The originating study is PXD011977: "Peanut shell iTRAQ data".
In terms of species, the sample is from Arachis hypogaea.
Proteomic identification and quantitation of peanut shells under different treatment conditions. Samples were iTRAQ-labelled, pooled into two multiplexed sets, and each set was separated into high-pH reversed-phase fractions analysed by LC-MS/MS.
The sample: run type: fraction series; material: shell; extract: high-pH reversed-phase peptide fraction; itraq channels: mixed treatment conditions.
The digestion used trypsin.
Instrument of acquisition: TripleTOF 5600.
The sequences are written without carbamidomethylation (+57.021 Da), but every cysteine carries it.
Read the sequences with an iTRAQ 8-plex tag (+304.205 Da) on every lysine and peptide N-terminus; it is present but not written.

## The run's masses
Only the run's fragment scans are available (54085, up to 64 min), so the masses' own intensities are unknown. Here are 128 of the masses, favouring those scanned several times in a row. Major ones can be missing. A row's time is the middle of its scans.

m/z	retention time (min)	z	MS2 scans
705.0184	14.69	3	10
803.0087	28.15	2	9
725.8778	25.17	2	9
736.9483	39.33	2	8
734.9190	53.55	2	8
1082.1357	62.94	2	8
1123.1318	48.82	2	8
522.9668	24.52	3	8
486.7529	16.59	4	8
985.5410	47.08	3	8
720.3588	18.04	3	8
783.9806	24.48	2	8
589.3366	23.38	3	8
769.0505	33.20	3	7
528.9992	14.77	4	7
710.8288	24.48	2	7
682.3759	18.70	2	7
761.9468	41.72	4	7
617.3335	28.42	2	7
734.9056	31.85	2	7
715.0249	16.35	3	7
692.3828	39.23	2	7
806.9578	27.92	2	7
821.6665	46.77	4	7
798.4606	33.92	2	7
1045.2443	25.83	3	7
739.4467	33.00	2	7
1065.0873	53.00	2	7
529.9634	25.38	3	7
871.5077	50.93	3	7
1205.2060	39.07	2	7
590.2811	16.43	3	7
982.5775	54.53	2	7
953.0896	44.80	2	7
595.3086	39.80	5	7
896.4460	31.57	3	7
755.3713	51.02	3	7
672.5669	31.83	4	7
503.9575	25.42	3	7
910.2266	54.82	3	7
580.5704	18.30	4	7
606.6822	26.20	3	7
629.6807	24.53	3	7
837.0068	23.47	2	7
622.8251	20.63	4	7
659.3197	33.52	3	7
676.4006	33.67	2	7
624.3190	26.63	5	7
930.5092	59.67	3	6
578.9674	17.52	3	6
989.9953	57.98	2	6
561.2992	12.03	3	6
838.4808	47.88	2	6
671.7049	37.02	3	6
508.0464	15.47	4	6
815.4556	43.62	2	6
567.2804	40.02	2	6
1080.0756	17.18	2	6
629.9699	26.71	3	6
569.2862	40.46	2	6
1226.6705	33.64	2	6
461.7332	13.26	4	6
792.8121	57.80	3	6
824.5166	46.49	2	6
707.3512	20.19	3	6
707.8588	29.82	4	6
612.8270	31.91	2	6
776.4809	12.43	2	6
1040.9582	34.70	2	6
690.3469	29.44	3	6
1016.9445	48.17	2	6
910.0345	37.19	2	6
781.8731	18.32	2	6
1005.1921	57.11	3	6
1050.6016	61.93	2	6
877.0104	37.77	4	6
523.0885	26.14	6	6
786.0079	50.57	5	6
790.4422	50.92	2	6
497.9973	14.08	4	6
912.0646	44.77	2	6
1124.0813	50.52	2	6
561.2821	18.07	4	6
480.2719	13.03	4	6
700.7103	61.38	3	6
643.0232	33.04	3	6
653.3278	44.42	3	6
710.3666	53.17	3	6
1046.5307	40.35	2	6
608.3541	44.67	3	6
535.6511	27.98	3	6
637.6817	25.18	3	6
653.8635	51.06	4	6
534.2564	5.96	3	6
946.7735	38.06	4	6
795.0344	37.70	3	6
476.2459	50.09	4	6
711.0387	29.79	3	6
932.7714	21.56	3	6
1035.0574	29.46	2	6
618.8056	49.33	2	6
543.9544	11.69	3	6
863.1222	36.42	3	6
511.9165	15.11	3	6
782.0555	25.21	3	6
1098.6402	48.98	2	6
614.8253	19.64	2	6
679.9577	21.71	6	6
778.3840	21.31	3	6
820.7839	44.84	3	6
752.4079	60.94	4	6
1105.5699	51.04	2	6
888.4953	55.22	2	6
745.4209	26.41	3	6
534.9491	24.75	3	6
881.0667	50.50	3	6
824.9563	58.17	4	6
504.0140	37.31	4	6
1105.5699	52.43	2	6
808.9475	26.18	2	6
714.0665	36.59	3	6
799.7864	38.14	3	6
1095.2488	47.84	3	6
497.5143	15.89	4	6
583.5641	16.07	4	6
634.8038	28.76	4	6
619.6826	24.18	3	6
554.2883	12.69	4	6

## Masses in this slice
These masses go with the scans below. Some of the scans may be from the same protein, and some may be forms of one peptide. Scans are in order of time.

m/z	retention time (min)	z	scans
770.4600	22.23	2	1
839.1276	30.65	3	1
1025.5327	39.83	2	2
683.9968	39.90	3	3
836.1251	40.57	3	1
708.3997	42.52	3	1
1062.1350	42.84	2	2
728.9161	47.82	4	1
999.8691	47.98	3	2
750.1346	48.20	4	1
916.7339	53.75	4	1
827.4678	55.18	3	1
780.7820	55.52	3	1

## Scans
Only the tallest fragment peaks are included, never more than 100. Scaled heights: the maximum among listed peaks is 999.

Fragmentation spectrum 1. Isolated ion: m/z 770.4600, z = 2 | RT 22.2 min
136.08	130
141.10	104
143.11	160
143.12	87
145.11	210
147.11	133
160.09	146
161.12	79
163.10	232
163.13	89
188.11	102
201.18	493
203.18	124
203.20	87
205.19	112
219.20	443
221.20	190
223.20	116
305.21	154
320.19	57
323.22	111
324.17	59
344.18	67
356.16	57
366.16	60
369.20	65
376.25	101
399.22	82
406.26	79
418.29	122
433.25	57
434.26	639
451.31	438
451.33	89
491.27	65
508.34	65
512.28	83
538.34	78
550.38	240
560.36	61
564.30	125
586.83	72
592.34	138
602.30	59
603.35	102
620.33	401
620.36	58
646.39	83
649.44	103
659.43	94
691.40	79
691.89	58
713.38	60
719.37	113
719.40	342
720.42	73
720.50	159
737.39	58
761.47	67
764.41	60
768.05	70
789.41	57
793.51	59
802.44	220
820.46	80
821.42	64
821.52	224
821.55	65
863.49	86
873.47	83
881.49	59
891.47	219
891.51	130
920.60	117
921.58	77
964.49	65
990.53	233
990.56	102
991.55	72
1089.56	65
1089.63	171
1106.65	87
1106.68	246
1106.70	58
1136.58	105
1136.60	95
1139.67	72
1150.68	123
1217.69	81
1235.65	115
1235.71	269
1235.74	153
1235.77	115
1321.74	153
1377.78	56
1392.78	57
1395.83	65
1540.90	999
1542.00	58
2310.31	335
Fragment ions: 451.31 y1, 550.38 y2, 720.50 y4, 821.55 y5, 920.60 y6, 1106.68 y7, 434.26 b1, 620.33 b2, 719.40 b3, 820.46 b4, 891.47 b5, 990.56 b6, 1089.63 b7, 802.44 b4-18, 873.47 b5-18, 406.26 a1, 592.34 a2, 691.40 a3, 761.47 p-18^2
Likeliest peptide: EWVTAVVK (confidence 99%)
Source protein: MPN domain-containing protein (Ahy_B06g080449, A0A444YHY9)

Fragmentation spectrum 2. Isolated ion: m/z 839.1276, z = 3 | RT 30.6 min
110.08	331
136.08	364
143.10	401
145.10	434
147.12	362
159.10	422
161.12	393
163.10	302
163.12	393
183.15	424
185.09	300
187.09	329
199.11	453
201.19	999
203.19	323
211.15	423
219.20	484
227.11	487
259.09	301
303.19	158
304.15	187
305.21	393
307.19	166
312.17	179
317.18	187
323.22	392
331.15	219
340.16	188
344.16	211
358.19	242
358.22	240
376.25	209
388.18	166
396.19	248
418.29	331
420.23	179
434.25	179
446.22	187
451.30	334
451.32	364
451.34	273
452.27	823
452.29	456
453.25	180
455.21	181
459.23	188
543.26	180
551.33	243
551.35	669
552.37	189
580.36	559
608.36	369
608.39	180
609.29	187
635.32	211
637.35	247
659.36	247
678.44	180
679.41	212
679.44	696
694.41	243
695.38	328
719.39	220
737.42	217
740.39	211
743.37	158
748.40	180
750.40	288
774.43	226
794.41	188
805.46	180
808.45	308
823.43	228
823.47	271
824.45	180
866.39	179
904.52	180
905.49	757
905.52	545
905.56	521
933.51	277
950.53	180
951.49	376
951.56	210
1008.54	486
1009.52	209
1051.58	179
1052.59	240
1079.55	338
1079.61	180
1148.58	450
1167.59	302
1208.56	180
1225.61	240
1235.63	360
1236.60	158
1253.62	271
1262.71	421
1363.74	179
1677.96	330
Fragment ions: 451.32 y1, 580.36 y2, 679.44 y3, 905.52 y5, 1052.59 y6, 1262.71 y8, 551.35 b2, 608.36 b3, 823.47 b5, 1008.54 b7, 1253.62 b10, 774.43 y12-17^2, 805.46 b5-18, 933.51 b6-18, 1148.58 b9-18, 1235.63 b10-18, 1236.60 b10-17, 455.21 PEVE internal, 305.21 whole tag
Likeliest peptide: FVGSQQGASSPLFPEVEK (confidence 99%)
Source protein: tRNA-5-taurinomethyluridine 2-sulfurtransferase (Ahy_A02g009581, A0A445EHG4)

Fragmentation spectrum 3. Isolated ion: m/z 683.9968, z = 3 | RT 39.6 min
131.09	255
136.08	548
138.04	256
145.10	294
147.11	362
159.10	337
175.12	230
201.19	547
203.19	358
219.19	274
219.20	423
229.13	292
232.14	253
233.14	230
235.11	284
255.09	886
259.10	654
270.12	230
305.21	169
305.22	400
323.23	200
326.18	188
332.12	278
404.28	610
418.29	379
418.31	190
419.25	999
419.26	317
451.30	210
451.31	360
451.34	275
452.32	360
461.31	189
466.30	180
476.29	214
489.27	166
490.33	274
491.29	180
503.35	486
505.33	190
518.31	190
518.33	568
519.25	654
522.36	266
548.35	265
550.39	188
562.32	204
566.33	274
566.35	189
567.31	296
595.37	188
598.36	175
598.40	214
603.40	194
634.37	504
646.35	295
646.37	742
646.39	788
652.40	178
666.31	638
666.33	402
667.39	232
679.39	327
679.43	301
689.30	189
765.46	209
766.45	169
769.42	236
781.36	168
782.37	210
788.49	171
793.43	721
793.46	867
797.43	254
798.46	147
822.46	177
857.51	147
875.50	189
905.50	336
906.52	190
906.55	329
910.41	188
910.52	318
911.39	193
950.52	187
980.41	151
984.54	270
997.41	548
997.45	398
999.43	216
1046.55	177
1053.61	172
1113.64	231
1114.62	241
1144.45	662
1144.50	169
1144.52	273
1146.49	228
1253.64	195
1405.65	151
Fragment ions: 175.12 y1, 232.14 y2, 519.25 y5, 666.33 y6, 781.36 y7, 910.41 y8, 997.41 y9, 1144.50 y10, 419.26 b1, 518.31 b2, 646.39 b3, 793.46 b4, 906.55 b5, 1053.61 b6, 980.41 y9-17, 490.33 a2, 765.46 a4
Likeliest peptide: NVQFIFSEDFGTEGR (confidence 99%)
Source protein: Glucose-6-phosphate 1-dehydrogenase (Ahy_A04g017237, A0A445DAE4)

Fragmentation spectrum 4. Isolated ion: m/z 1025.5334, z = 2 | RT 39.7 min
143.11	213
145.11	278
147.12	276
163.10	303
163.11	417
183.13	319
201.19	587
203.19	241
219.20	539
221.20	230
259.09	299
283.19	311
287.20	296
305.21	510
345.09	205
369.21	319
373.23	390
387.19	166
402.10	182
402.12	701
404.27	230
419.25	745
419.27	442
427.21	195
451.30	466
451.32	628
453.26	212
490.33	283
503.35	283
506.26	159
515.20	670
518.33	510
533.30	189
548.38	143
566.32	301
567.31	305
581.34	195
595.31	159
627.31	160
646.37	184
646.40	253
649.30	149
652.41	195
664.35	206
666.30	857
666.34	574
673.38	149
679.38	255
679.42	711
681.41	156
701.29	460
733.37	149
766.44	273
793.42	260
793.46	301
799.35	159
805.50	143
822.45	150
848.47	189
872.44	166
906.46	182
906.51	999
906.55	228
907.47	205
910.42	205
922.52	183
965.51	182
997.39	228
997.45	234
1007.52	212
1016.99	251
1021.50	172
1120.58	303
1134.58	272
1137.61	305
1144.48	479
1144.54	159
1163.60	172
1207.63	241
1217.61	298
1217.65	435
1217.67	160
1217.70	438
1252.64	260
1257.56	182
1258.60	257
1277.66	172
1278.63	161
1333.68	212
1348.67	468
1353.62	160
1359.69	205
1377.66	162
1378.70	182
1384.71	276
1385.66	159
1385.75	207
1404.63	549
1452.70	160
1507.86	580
Fragment ions: 666.30 y6, 1144.48 y10, 1257.56 y11, 1404.63 y12, 419.25 b1, 518.33 b2, 646.37 b3, 793.46 b4, 1384.71 b9, 649.30 y6-17, 1252.64 b8-17, 490.33 a2, 1016.99 p-17^2, 305.21 whole tag
Likeliest peptide: NVQFIFSEDFGTEGR (confidence 90%)
Source protein: Glucose-6-phosphate 1-dehydrogenase (Ahy_A04g017237, A0A445DAE4)

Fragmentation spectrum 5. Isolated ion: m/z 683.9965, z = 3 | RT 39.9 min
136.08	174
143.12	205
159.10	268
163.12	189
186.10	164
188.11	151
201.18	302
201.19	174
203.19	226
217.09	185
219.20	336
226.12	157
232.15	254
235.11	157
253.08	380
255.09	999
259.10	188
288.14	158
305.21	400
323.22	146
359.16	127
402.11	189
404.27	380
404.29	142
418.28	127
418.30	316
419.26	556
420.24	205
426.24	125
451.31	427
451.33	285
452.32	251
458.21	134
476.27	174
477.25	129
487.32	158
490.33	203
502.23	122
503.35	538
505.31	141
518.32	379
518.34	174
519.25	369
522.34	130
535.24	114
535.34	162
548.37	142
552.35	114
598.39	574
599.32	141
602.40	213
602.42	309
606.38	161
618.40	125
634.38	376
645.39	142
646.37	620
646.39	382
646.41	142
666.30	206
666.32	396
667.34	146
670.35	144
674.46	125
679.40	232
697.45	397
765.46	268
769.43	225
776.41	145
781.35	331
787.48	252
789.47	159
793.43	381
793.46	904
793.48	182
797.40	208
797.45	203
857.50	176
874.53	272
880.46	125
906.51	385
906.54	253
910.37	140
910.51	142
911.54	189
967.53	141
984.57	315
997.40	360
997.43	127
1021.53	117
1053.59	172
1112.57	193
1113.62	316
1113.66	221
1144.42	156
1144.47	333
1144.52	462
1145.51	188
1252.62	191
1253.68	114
Same precursor as scan 3 and at about the same time. Shared peaks include scan 3's b3, b4, b5, b6, y5, y6, y7 and y10.
Fragment ions: 519.25 y5, 666.32 y6, 781.35 y7, 997.43 y9, 1144.47 y10, 419.26 b1, 518.32 b2, 646.39 b3, 793.46 b4, 906.54 b5, 1053.59 b6, 502.23 y5-17, 490.33 a2, 618.40 a3, 305.21 whole tag
Likeliest peptide: NVQFIFSEDFGTEGR (confidence 99%)
Source protein: Glucose-6-phosphate 1-dehydrogenase (Ahy_A04g017237, A0A445DAE4)

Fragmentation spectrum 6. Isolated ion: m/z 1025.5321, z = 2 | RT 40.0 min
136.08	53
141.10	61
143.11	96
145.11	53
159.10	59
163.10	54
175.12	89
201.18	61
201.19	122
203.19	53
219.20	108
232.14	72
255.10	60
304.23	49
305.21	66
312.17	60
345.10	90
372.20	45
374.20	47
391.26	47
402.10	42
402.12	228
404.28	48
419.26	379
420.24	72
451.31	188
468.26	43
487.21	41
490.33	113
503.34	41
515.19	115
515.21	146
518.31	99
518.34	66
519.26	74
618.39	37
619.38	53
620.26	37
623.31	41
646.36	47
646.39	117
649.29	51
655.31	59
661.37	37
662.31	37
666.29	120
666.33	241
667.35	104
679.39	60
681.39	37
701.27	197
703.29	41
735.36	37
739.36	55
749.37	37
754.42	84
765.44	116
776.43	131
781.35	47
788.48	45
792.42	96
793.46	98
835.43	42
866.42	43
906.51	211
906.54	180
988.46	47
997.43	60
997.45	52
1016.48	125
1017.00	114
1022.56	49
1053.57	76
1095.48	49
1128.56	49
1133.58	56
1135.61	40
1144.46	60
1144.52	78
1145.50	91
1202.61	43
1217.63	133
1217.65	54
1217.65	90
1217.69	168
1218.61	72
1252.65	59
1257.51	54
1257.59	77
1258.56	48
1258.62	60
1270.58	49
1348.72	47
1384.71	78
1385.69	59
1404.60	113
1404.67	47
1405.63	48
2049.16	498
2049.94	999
The same precursor as scan 4 and at about the same time. Recurring here: scan 4's b1, b2, b4 and b9.
Fragment ions: 175.12 y1, 232.14 y2, 519.26 y5, 666.33 y6, 781.35 y7, 997.43 y9, 1144.52 y10, 1257.59 y11, 1404.67 y12, 419.26 b1, 518.34 b2, 646.39 b3, 793.46 b4, 906.54 b5, 1384.71 b9, 649.29 y6-17, 776.43 b4-17, 1252.65 b8-17, 391.26 a1, 490.33 a2, 618.39 a3, 1017.00 p-17^2
Likeliest peptide: NVQFIFSEDFGTEGR (confidence 99%)
Source protein: Glucose-6-phosphate 1-dehydrogenase (Ahy_A04g017237, A0A445DAE4)

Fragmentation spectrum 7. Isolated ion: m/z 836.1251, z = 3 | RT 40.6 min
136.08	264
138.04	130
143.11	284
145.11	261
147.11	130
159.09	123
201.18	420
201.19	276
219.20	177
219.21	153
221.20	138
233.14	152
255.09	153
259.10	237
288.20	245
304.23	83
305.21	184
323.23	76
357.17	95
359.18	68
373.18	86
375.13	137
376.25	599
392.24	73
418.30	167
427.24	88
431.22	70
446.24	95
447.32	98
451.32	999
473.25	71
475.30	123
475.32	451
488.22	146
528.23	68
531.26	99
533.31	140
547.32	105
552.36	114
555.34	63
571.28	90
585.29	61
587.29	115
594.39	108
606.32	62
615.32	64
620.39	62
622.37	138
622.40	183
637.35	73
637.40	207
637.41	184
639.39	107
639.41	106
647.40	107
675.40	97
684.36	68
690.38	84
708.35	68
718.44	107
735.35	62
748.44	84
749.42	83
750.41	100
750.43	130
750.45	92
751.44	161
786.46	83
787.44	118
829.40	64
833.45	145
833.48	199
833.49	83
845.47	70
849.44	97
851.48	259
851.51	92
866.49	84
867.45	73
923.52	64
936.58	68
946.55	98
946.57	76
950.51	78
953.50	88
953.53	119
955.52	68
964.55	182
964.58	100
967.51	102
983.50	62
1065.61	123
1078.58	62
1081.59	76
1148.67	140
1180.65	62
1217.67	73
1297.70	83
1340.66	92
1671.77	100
Fragment ions: 451.32 y1, 637.40 y2, 866.49 y4, 953.53 y5, 1081.59 y6, 1180.65 y7, 376.25 b1, 475.32 b2, 750.45 b4, 851.48 b5, 964.58 b6, 1065.61 b7, 748.44 y3-17, 833.48 b5-18, 946.57 b6-18, 1148.67 b8-18, 447.32 a2, 594.39 a3, 936.58 a6, 159.09 imm. W, 305.21 whole tag
Likeliest peptide: AVFQTLTTCVQSTQWK (confidence 99%)
Source protein: Uncharacterized protein (Ahy_A01g004182, A0A445EVJ7)

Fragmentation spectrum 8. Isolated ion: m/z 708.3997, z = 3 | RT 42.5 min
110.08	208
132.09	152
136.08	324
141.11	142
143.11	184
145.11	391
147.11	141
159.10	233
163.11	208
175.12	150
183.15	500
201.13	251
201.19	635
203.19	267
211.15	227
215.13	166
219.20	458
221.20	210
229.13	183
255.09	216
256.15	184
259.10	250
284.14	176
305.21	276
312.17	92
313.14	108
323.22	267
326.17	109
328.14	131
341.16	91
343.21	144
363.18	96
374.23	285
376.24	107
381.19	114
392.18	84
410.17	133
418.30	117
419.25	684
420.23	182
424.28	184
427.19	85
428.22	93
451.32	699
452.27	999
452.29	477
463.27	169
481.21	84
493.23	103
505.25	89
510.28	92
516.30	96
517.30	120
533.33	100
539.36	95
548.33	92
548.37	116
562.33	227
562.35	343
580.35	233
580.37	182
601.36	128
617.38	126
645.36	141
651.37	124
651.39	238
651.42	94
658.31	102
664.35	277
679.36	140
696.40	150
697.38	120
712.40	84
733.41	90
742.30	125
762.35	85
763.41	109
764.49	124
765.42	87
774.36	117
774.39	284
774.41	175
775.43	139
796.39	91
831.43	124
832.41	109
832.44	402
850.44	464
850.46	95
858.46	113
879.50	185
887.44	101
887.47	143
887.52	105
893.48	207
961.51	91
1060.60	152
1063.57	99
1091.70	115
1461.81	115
Fragment ions: 451.32 y1, 651.39 y3, 764.49 y4, 879.50 y5, 452.27 b1, 664.35 b3, 763.41 b4, 850.46 b5, 1060.60 b7, 562.35 y2-18, 374.23 y4-17^2, 580.35 y8-17^2, 832.44 b5-18, 424.28 a1, 305.21 whole tag
Likeliest peptide: FPDVSPLAIDLAEK (confidence 99%)
Source protein: Mitogen-activated protein kinase (MAPK13, A0A445E4F4)

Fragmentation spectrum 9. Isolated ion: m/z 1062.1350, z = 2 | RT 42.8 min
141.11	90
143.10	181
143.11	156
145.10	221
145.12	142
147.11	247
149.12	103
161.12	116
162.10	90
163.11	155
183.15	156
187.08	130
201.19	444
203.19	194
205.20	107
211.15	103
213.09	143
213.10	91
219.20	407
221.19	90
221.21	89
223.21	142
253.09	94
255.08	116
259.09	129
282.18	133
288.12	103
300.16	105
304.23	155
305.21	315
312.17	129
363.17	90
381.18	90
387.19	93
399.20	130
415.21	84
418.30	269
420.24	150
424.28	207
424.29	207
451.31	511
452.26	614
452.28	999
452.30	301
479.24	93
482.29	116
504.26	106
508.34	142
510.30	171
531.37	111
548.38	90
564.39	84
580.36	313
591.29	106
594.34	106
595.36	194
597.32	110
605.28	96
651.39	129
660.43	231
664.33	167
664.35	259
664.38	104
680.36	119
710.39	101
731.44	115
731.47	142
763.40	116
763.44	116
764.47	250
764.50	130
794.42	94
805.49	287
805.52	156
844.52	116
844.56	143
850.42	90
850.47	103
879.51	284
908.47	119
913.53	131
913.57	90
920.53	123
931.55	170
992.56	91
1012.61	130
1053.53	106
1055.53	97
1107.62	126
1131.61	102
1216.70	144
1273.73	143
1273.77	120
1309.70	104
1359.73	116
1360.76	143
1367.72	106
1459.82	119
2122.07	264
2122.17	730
The same neutral mass as scan 8, in a different charge state and at about the same time. Recurring here: that scan's b1, b3, b5, y3, y4 and y5.
Fragment ions: 580.36 y2, 651.39 y3, 764.47 y4, 879.51 y5, 1273.77 y9, 452.28 b1, 664.35 b3, 763.44 b4, 850.47 b5, 1131.61 b8, 1359.73 b10, 424.29 a1, 305.21 whole tag
Likeliest peptide: FPDVSPLAIDLAEK (confidence 99%)
Source protein: Mitogen-activated protein kinase (MAPK13, A0A445E4F4)

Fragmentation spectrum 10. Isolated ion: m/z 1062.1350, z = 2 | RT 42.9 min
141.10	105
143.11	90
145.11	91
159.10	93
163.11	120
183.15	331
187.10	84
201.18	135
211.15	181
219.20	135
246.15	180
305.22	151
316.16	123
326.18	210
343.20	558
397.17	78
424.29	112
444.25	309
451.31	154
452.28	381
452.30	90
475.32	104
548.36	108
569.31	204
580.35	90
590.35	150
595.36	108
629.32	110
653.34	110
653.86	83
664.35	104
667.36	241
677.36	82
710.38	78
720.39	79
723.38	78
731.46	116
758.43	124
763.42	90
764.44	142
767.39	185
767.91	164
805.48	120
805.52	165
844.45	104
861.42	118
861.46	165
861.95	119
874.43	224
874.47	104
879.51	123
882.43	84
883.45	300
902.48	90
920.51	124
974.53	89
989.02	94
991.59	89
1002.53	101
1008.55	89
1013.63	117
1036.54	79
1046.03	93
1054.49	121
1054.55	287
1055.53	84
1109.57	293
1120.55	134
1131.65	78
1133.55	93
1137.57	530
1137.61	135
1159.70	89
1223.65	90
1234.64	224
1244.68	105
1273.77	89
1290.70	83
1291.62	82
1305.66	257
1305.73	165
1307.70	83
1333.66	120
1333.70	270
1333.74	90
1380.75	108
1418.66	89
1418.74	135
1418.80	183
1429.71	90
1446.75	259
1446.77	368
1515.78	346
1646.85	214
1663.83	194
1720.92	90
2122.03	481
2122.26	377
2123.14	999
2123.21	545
Same precursor as scan 9 and at about the same time. The peaks in common include that scan's b1, b3, y5 and y9.
Fragment ions: 879.51 y5, 1273.77 y9, 452.28 b1, 664.35 b3, 763.42 b4, 1131.65 b8, 1159.70 y8-17, 580.35 y8-17^2, 424.29 a1, 2123.21 p
Likeliest peptide: FPDVSPLAIDLAEK (confidence 90%)
Source protein: Mitogen-activated protein kinase (MAPK13, A0A445E4F4)

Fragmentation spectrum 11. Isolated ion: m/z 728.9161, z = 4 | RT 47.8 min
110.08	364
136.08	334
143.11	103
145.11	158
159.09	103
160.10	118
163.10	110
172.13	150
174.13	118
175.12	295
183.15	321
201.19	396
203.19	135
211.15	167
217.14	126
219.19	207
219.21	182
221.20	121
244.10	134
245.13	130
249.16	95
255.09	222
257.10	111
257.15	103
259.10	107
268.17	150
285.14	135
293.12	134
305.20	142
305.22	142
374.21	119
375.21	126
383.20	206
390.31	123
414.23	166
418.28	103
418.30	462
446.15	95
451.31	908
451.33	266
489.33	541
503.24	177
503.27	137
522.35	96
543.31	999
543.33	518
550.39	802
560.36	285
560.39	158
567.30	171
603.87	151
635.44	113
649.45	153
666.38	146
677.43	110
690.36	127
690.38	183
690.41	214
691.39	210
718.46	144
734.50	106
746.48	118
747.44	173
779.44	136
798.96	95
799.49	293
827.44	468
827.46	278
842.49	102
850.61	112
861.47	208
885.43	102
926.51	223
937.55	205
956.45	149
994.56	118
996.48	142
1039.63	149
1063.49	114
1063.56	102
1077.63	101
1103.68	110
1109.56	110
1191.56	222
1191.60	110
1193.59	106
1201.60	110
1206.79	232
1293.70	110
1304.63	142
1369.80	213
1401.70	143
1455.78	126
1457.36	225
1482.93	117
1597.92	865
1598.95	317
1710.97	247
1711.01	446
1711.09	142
Fragment ions: 175.12 y1, 543.33 y5, 690.38 y6, 827.46 y7, 414.23 y7^2, 926.51 y8, 850.61 b2, 1369.80 b6, 1482.93 b7, 1597.92 b8, 1711.01 b9, 937.55 b10^2, 305.22 whole tag
Likeliest peptide: KLQLDYLDLYLVHFPVATR (confidence 90%); alternatively LKQLDYLDLYLVHFPVATR (confidence 5%)
The order of two neighbouring residues is in doubt.
Source protein: NADP-dependent oxidoreductase domain-containing protein (Ahy_B03g068028, A0A445A8S3)

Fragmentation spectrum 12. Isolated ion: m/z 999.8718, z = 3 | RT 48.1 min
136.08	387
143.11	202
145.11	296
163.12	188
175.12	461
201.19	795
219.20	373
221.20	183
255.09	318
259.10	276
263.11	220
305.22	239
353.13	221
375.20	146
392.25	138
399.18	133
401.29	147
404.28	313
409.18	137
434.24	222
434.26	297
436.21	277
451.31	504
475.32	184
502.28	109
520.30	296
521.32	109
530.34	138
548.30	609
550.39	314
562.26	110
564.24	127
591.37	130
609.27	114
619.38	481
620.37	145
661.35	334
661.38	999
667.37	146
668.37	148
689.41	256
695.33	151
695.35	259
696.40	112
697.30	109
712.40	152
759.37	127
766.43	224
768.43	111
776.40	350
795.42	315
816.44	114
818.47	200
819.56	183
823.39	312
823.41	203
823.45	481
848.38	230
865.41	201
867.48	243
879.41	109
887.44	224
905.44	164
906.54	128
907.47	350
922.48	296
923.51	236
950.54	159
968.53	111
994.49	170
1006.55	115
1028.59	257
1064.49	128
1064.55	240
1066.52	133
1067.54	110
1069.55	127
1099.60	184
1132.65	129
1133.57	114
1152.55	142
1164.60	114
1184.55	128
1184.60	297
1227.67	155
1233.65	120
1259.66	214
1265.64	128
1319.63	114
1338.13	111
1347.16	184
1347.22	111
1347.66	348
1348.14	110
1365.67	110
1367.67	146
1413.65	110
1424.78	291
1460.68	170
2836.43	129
Fragment ions: 401.29 y3, 530.34 y4, 661.38 y5, 776.40 y6, 905.44 y7, 1424.78 y9, 907.47 y12^2, 434.26 b1, 548.30 b2, 695.35 b3, 823.41 b4, 922.48 b5, 1069.55 b6, 1184.60 b7, 1460.68 b9, 759.37 y6-17, 887.44 y7-18, 1347.16 b17-17^2, 520.30 a2, 667.37 a3, 375.20 FQV internal, 1347.66 b17-17^2 M+1
Likeliest peptide: ENFQVFDFELSKEDMELIR (confidence 99%)
Source protein: a variant or close relative of NADP-dependent oxidoreductase domain-containing protein (Ahy_B03g068028, A0A445A8S3)

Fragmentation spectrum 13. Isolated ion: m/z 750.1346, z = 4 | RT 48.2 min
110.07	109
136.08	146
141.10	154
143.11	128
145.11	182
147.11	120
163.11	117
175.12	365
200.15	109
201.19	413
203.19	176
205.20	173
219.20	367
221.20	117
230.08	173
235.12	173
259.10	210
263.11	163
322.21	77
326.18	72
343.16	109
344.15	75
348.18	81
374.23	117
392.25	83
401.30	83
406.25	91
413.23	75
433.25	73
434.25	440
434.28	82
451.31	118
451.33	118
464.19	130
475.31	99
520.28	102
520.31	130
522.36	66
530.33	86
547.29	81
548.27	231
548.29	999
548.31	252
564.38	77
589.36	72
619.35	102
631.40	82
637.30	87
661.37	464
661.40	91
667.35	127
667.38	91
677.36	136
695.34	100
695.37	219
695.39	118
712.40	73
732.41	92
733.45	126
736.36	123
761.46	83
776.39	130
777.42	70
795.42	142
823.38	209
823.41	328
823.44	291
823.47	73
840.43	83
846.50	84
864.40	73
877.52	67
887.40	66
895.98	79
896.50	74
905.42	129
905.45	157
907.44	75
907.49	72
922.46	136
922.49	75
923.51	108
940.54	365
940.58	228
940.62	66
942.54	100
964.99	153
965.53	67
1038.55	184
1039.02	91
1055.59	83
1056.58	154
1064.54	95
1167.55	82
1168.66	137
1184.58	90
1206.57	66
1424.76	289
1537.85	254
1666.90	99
Same neutral mass as scan 12, in a different charge state and at about the same time. Shared peaks include scan 12's b5, b7, y4, y5, y6, y7, y9 and y12^2.
Fragment ions: 530.33 y4, 661.37 y5, 776.39 y6, 905.45 y7, 1424.76 y9, 1537.85 y10, 1666.90 y11, 907.49 y12^2, 964.99 y13^2, 1038.55 y14^2, 434.25 b1, 548.29 b2, 695.37 b3, 823.41 b4, 922.49 b5, 1184.58 b7, 677.36 b3-18, 1167.55 b7-17, 406.25 a1, 520.31 a2, 667.38 a3, 795.42 a4
Likeliest peptide: ENFQVFDFELSKEDMELIR (confidence 99%)
Source protein: a variant or close relative of NADP-dependent oxidoreductase domain-containing protein (Ahy_B03g068028, A0A445A8S3)

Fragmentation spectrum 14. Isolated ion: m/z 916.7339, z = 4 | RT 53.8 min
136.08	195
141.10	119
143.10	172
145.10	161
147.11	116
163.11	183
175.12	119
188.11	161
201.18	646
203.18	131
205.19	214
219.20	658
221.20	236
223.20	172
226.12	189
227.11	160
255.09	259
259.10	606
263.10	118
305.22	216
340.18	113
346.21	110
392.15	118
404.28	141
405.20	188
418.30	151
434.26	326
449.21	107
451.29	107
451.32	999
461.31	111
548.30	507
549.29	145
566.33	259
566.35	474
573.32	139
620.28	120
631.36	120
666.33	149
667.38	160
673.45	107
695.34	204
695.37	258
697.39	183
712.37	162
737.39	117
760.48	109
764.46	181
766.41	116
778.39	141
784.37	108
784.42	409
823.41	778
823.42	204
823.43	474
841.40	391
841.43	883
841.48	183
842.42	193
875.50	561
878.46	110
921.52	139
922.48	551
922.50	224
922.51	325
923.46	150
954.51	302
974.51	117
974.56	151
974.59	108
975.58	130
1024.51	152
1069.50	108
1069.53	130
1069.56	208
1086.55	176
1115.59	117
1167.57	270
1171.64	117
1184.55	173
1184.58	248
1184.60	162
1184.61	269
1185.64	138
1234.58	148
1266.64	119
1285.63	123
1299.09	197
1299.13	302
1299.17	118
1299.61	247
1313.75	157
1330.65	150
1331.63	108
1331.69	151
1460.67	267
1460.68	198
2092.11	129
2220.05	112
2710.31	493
Fragment ions: 451.32 y1, 566.35 y2, 697.39 y3, 784.42 y4, 841.43 y5, 954.51 y6, 434.26 b1, 548.30 b2, 695.37 b3, 823.42 b4, 922.50 b5, 1069.56 b6, 1184.60 b7, 1460.68 b9, 1299.13 b16^2, 2710.31 b17, 340.18 y3-18^2, 766.41 y4-18, 823.43 y5-18, 1167.57 b7-17, 667.38 a3, 392.15 DFE internal
Likeliest peptide: ENFQVFDFELSKEDMELIGSMDK (confidence 99%)
Source protein: NADP-dependent oxidoreductase domain-containing protein (Ahy_B03g068028, A0A445A8S3)

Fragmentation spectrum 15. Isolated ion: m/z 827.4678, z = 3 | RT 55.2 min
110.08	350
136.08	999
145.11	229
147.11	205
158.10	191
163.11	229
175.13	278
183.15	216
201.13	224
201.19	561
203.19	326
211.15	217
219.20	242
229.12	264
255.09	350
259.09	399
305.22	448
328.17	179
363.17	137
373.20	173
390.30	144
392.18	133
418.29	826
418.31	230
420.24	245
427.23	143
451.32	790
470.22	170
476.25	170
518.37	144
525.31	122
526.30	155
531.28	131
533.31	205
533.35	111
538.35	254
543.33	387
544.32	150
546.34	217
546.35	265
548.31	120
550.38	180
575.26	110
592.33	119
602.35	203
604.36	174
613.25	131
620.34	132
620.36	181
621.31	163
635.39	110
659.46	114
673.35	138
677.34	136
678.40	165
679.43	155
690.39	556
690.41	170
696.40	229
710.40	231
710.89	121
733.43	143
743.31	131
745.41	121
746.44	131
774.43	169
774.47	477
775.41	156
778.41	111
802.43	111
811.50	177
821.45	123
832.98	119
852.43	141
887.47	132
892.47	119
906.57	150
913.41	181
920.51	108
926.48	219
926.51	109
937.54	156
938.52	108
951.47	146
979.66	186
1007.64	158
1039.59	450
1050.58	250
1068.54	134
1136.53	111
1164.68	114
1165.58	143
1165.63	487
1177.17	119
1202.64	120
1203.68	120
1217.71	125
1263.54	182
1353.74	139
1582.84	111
Against scan 11, this peptide measures about 432.25 Da lighter. The peaks in common include scan 11's y5, y6 and y8. Moved by the same mass: scan 11's b6 to 937.54 (b5 here).
Fragment ions: 543.33 y5, 690.39 y6, 926.51 y8, 1039.59 y9, 418.29 b1, 546.35 b2, 774.47 b4, 937.54 b5, 1165.63 b7, 525.31 y5-18, 526.30 y5-17, 920.51 b5-17, 390.30 a1, 518.37 a2, 821.45 p-18^3, 392.18 LDY internal
Likeliest peptide: LQLDYLDLYLVHFPVATR (confidence 99%)
Source protein: NADP-dependent oxidoreductase domain-containing protein (Ahy_B03g068028, A0A445A8S3)

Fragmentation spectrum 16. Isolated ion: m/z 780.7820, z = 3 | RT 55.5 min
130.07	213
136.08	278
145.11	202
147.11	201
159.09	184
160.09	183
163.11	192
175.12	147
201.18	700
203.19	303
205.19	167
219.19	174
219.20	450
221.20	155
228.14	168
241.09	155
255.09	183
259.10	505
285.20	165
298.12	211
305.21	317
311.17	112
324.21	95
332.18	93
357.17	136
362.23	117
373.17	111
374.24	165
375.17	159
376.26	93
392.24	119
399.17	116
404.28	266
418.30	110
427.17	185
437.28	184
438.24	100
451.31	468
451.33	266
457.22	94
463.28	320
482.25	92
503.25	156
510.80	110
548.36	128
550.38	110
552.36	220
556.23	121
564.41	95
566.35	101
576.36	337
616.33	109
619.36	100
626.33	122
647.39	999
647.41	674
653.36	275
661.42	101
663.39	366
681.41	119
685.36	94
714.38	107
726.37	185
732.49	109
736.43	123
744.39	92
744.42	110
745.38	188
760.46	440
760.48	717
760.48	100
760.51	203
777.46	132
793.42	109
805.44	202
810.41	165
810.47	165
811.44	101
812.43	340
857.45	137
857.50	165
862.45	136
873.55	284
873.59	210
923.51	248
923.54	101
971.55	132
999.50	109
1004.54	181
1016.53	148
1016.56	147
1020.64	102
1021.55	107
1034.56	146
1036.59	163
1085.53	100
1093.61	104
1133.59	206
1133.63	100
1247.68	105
Fragment ions: 552.36 y2, 681.41 y3, 810.47 y4, 923.54 y5, 392.24 b1, 463.28 b2, 576.36 b3, 647.41 b4, 760.48 b5, 873.59 b6, 663.39 y3-18, 793.42 y4-17, 548.36 a3, 732.49 a5, 305.21 whole tag
Likeliest peptide: SALAILM[+15.9949]NLGLIEETK (confidence 99%)
Source protein: Methylenetetrahydrofolate reductase (Ahy_A01g003736, A0A445ETR1)

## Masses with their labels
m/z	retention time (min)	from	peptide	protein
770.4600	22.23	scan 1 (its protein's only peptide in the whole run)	EWVTAVVK	MPN domain-containing protein (A0A444YHY9) (rests on one peptide)
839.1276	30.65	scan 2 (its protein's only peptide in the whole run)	FVGSQQGASSPLFPEVEK	tRNA-5-taurinomethyluridine 2-sulfurtransferase (A0A445EHG4) (rests on one peptide)
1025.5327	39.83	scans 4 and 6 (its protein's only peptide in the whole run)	NVQFIFSEDFGTEGR	Glucose-6-phosphate 1-dehydrogenase (A0A445DAE4) (rests on one peptide)
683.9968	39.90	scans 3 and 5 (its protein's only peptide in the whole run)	NVQFIFSEDFGTEGR	Glucose-6-phosphate 1-dehydrogenase (A0A445DAE4) (rests on one peptide)
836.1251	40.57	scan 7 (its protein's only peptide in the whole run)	AVFQTLTTCVQSTQWK	Uncharacterized protein (A0A445EVJ7) (rests on one peptide)
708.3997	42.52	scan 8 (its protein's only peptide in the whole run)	FPDVSPLAIDLAEK	MAPK13 (rests on one peptide)
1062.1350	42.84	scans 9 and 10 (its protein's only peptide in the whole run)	FPDVSPLAIDLAEK	MAPK13 (rests on one peptide)
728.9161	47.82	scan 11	KLQLDYLDLYLVHFPVATR	NADP-dependent oxidoreductase domain-containing protein (A0A445A8S3)
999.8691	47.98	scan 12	ENFQVFDFELSKEDMELIR	a variant or close relative of NADP-dependent oxidoreductase domain-containing protein (A0A445A8S3)
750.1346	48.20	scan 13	ENFQVFDFELSKEDMELIR	a variant or close relative of NADP-dependent oxidoreductase domain-containing protein (A0A445A8S3)
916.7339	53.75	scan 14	ENFQVFDFELSKEDMELIGSMDK	NADP-dependent oxidoreductase domain-containing protein (A0A445A8S3)
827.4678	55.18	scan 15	LQLDYLDLYLVHFPVATR	NADP-dependent oxidoreductase domain-containing protein (A0A445A8S3)
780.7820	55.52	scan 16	SALAILM[+15.9949]NLGLIEETK	Methylenetetrahydrofolate reductase (A0A445ETR1)

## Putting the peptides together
- Scans 11, 12, 13, 14 and 15: 4 peptides of NADP-dependent oxidoreductase domain-containing protein (Ahy_B03g068028, A0A445A8S3) or of its close relatives.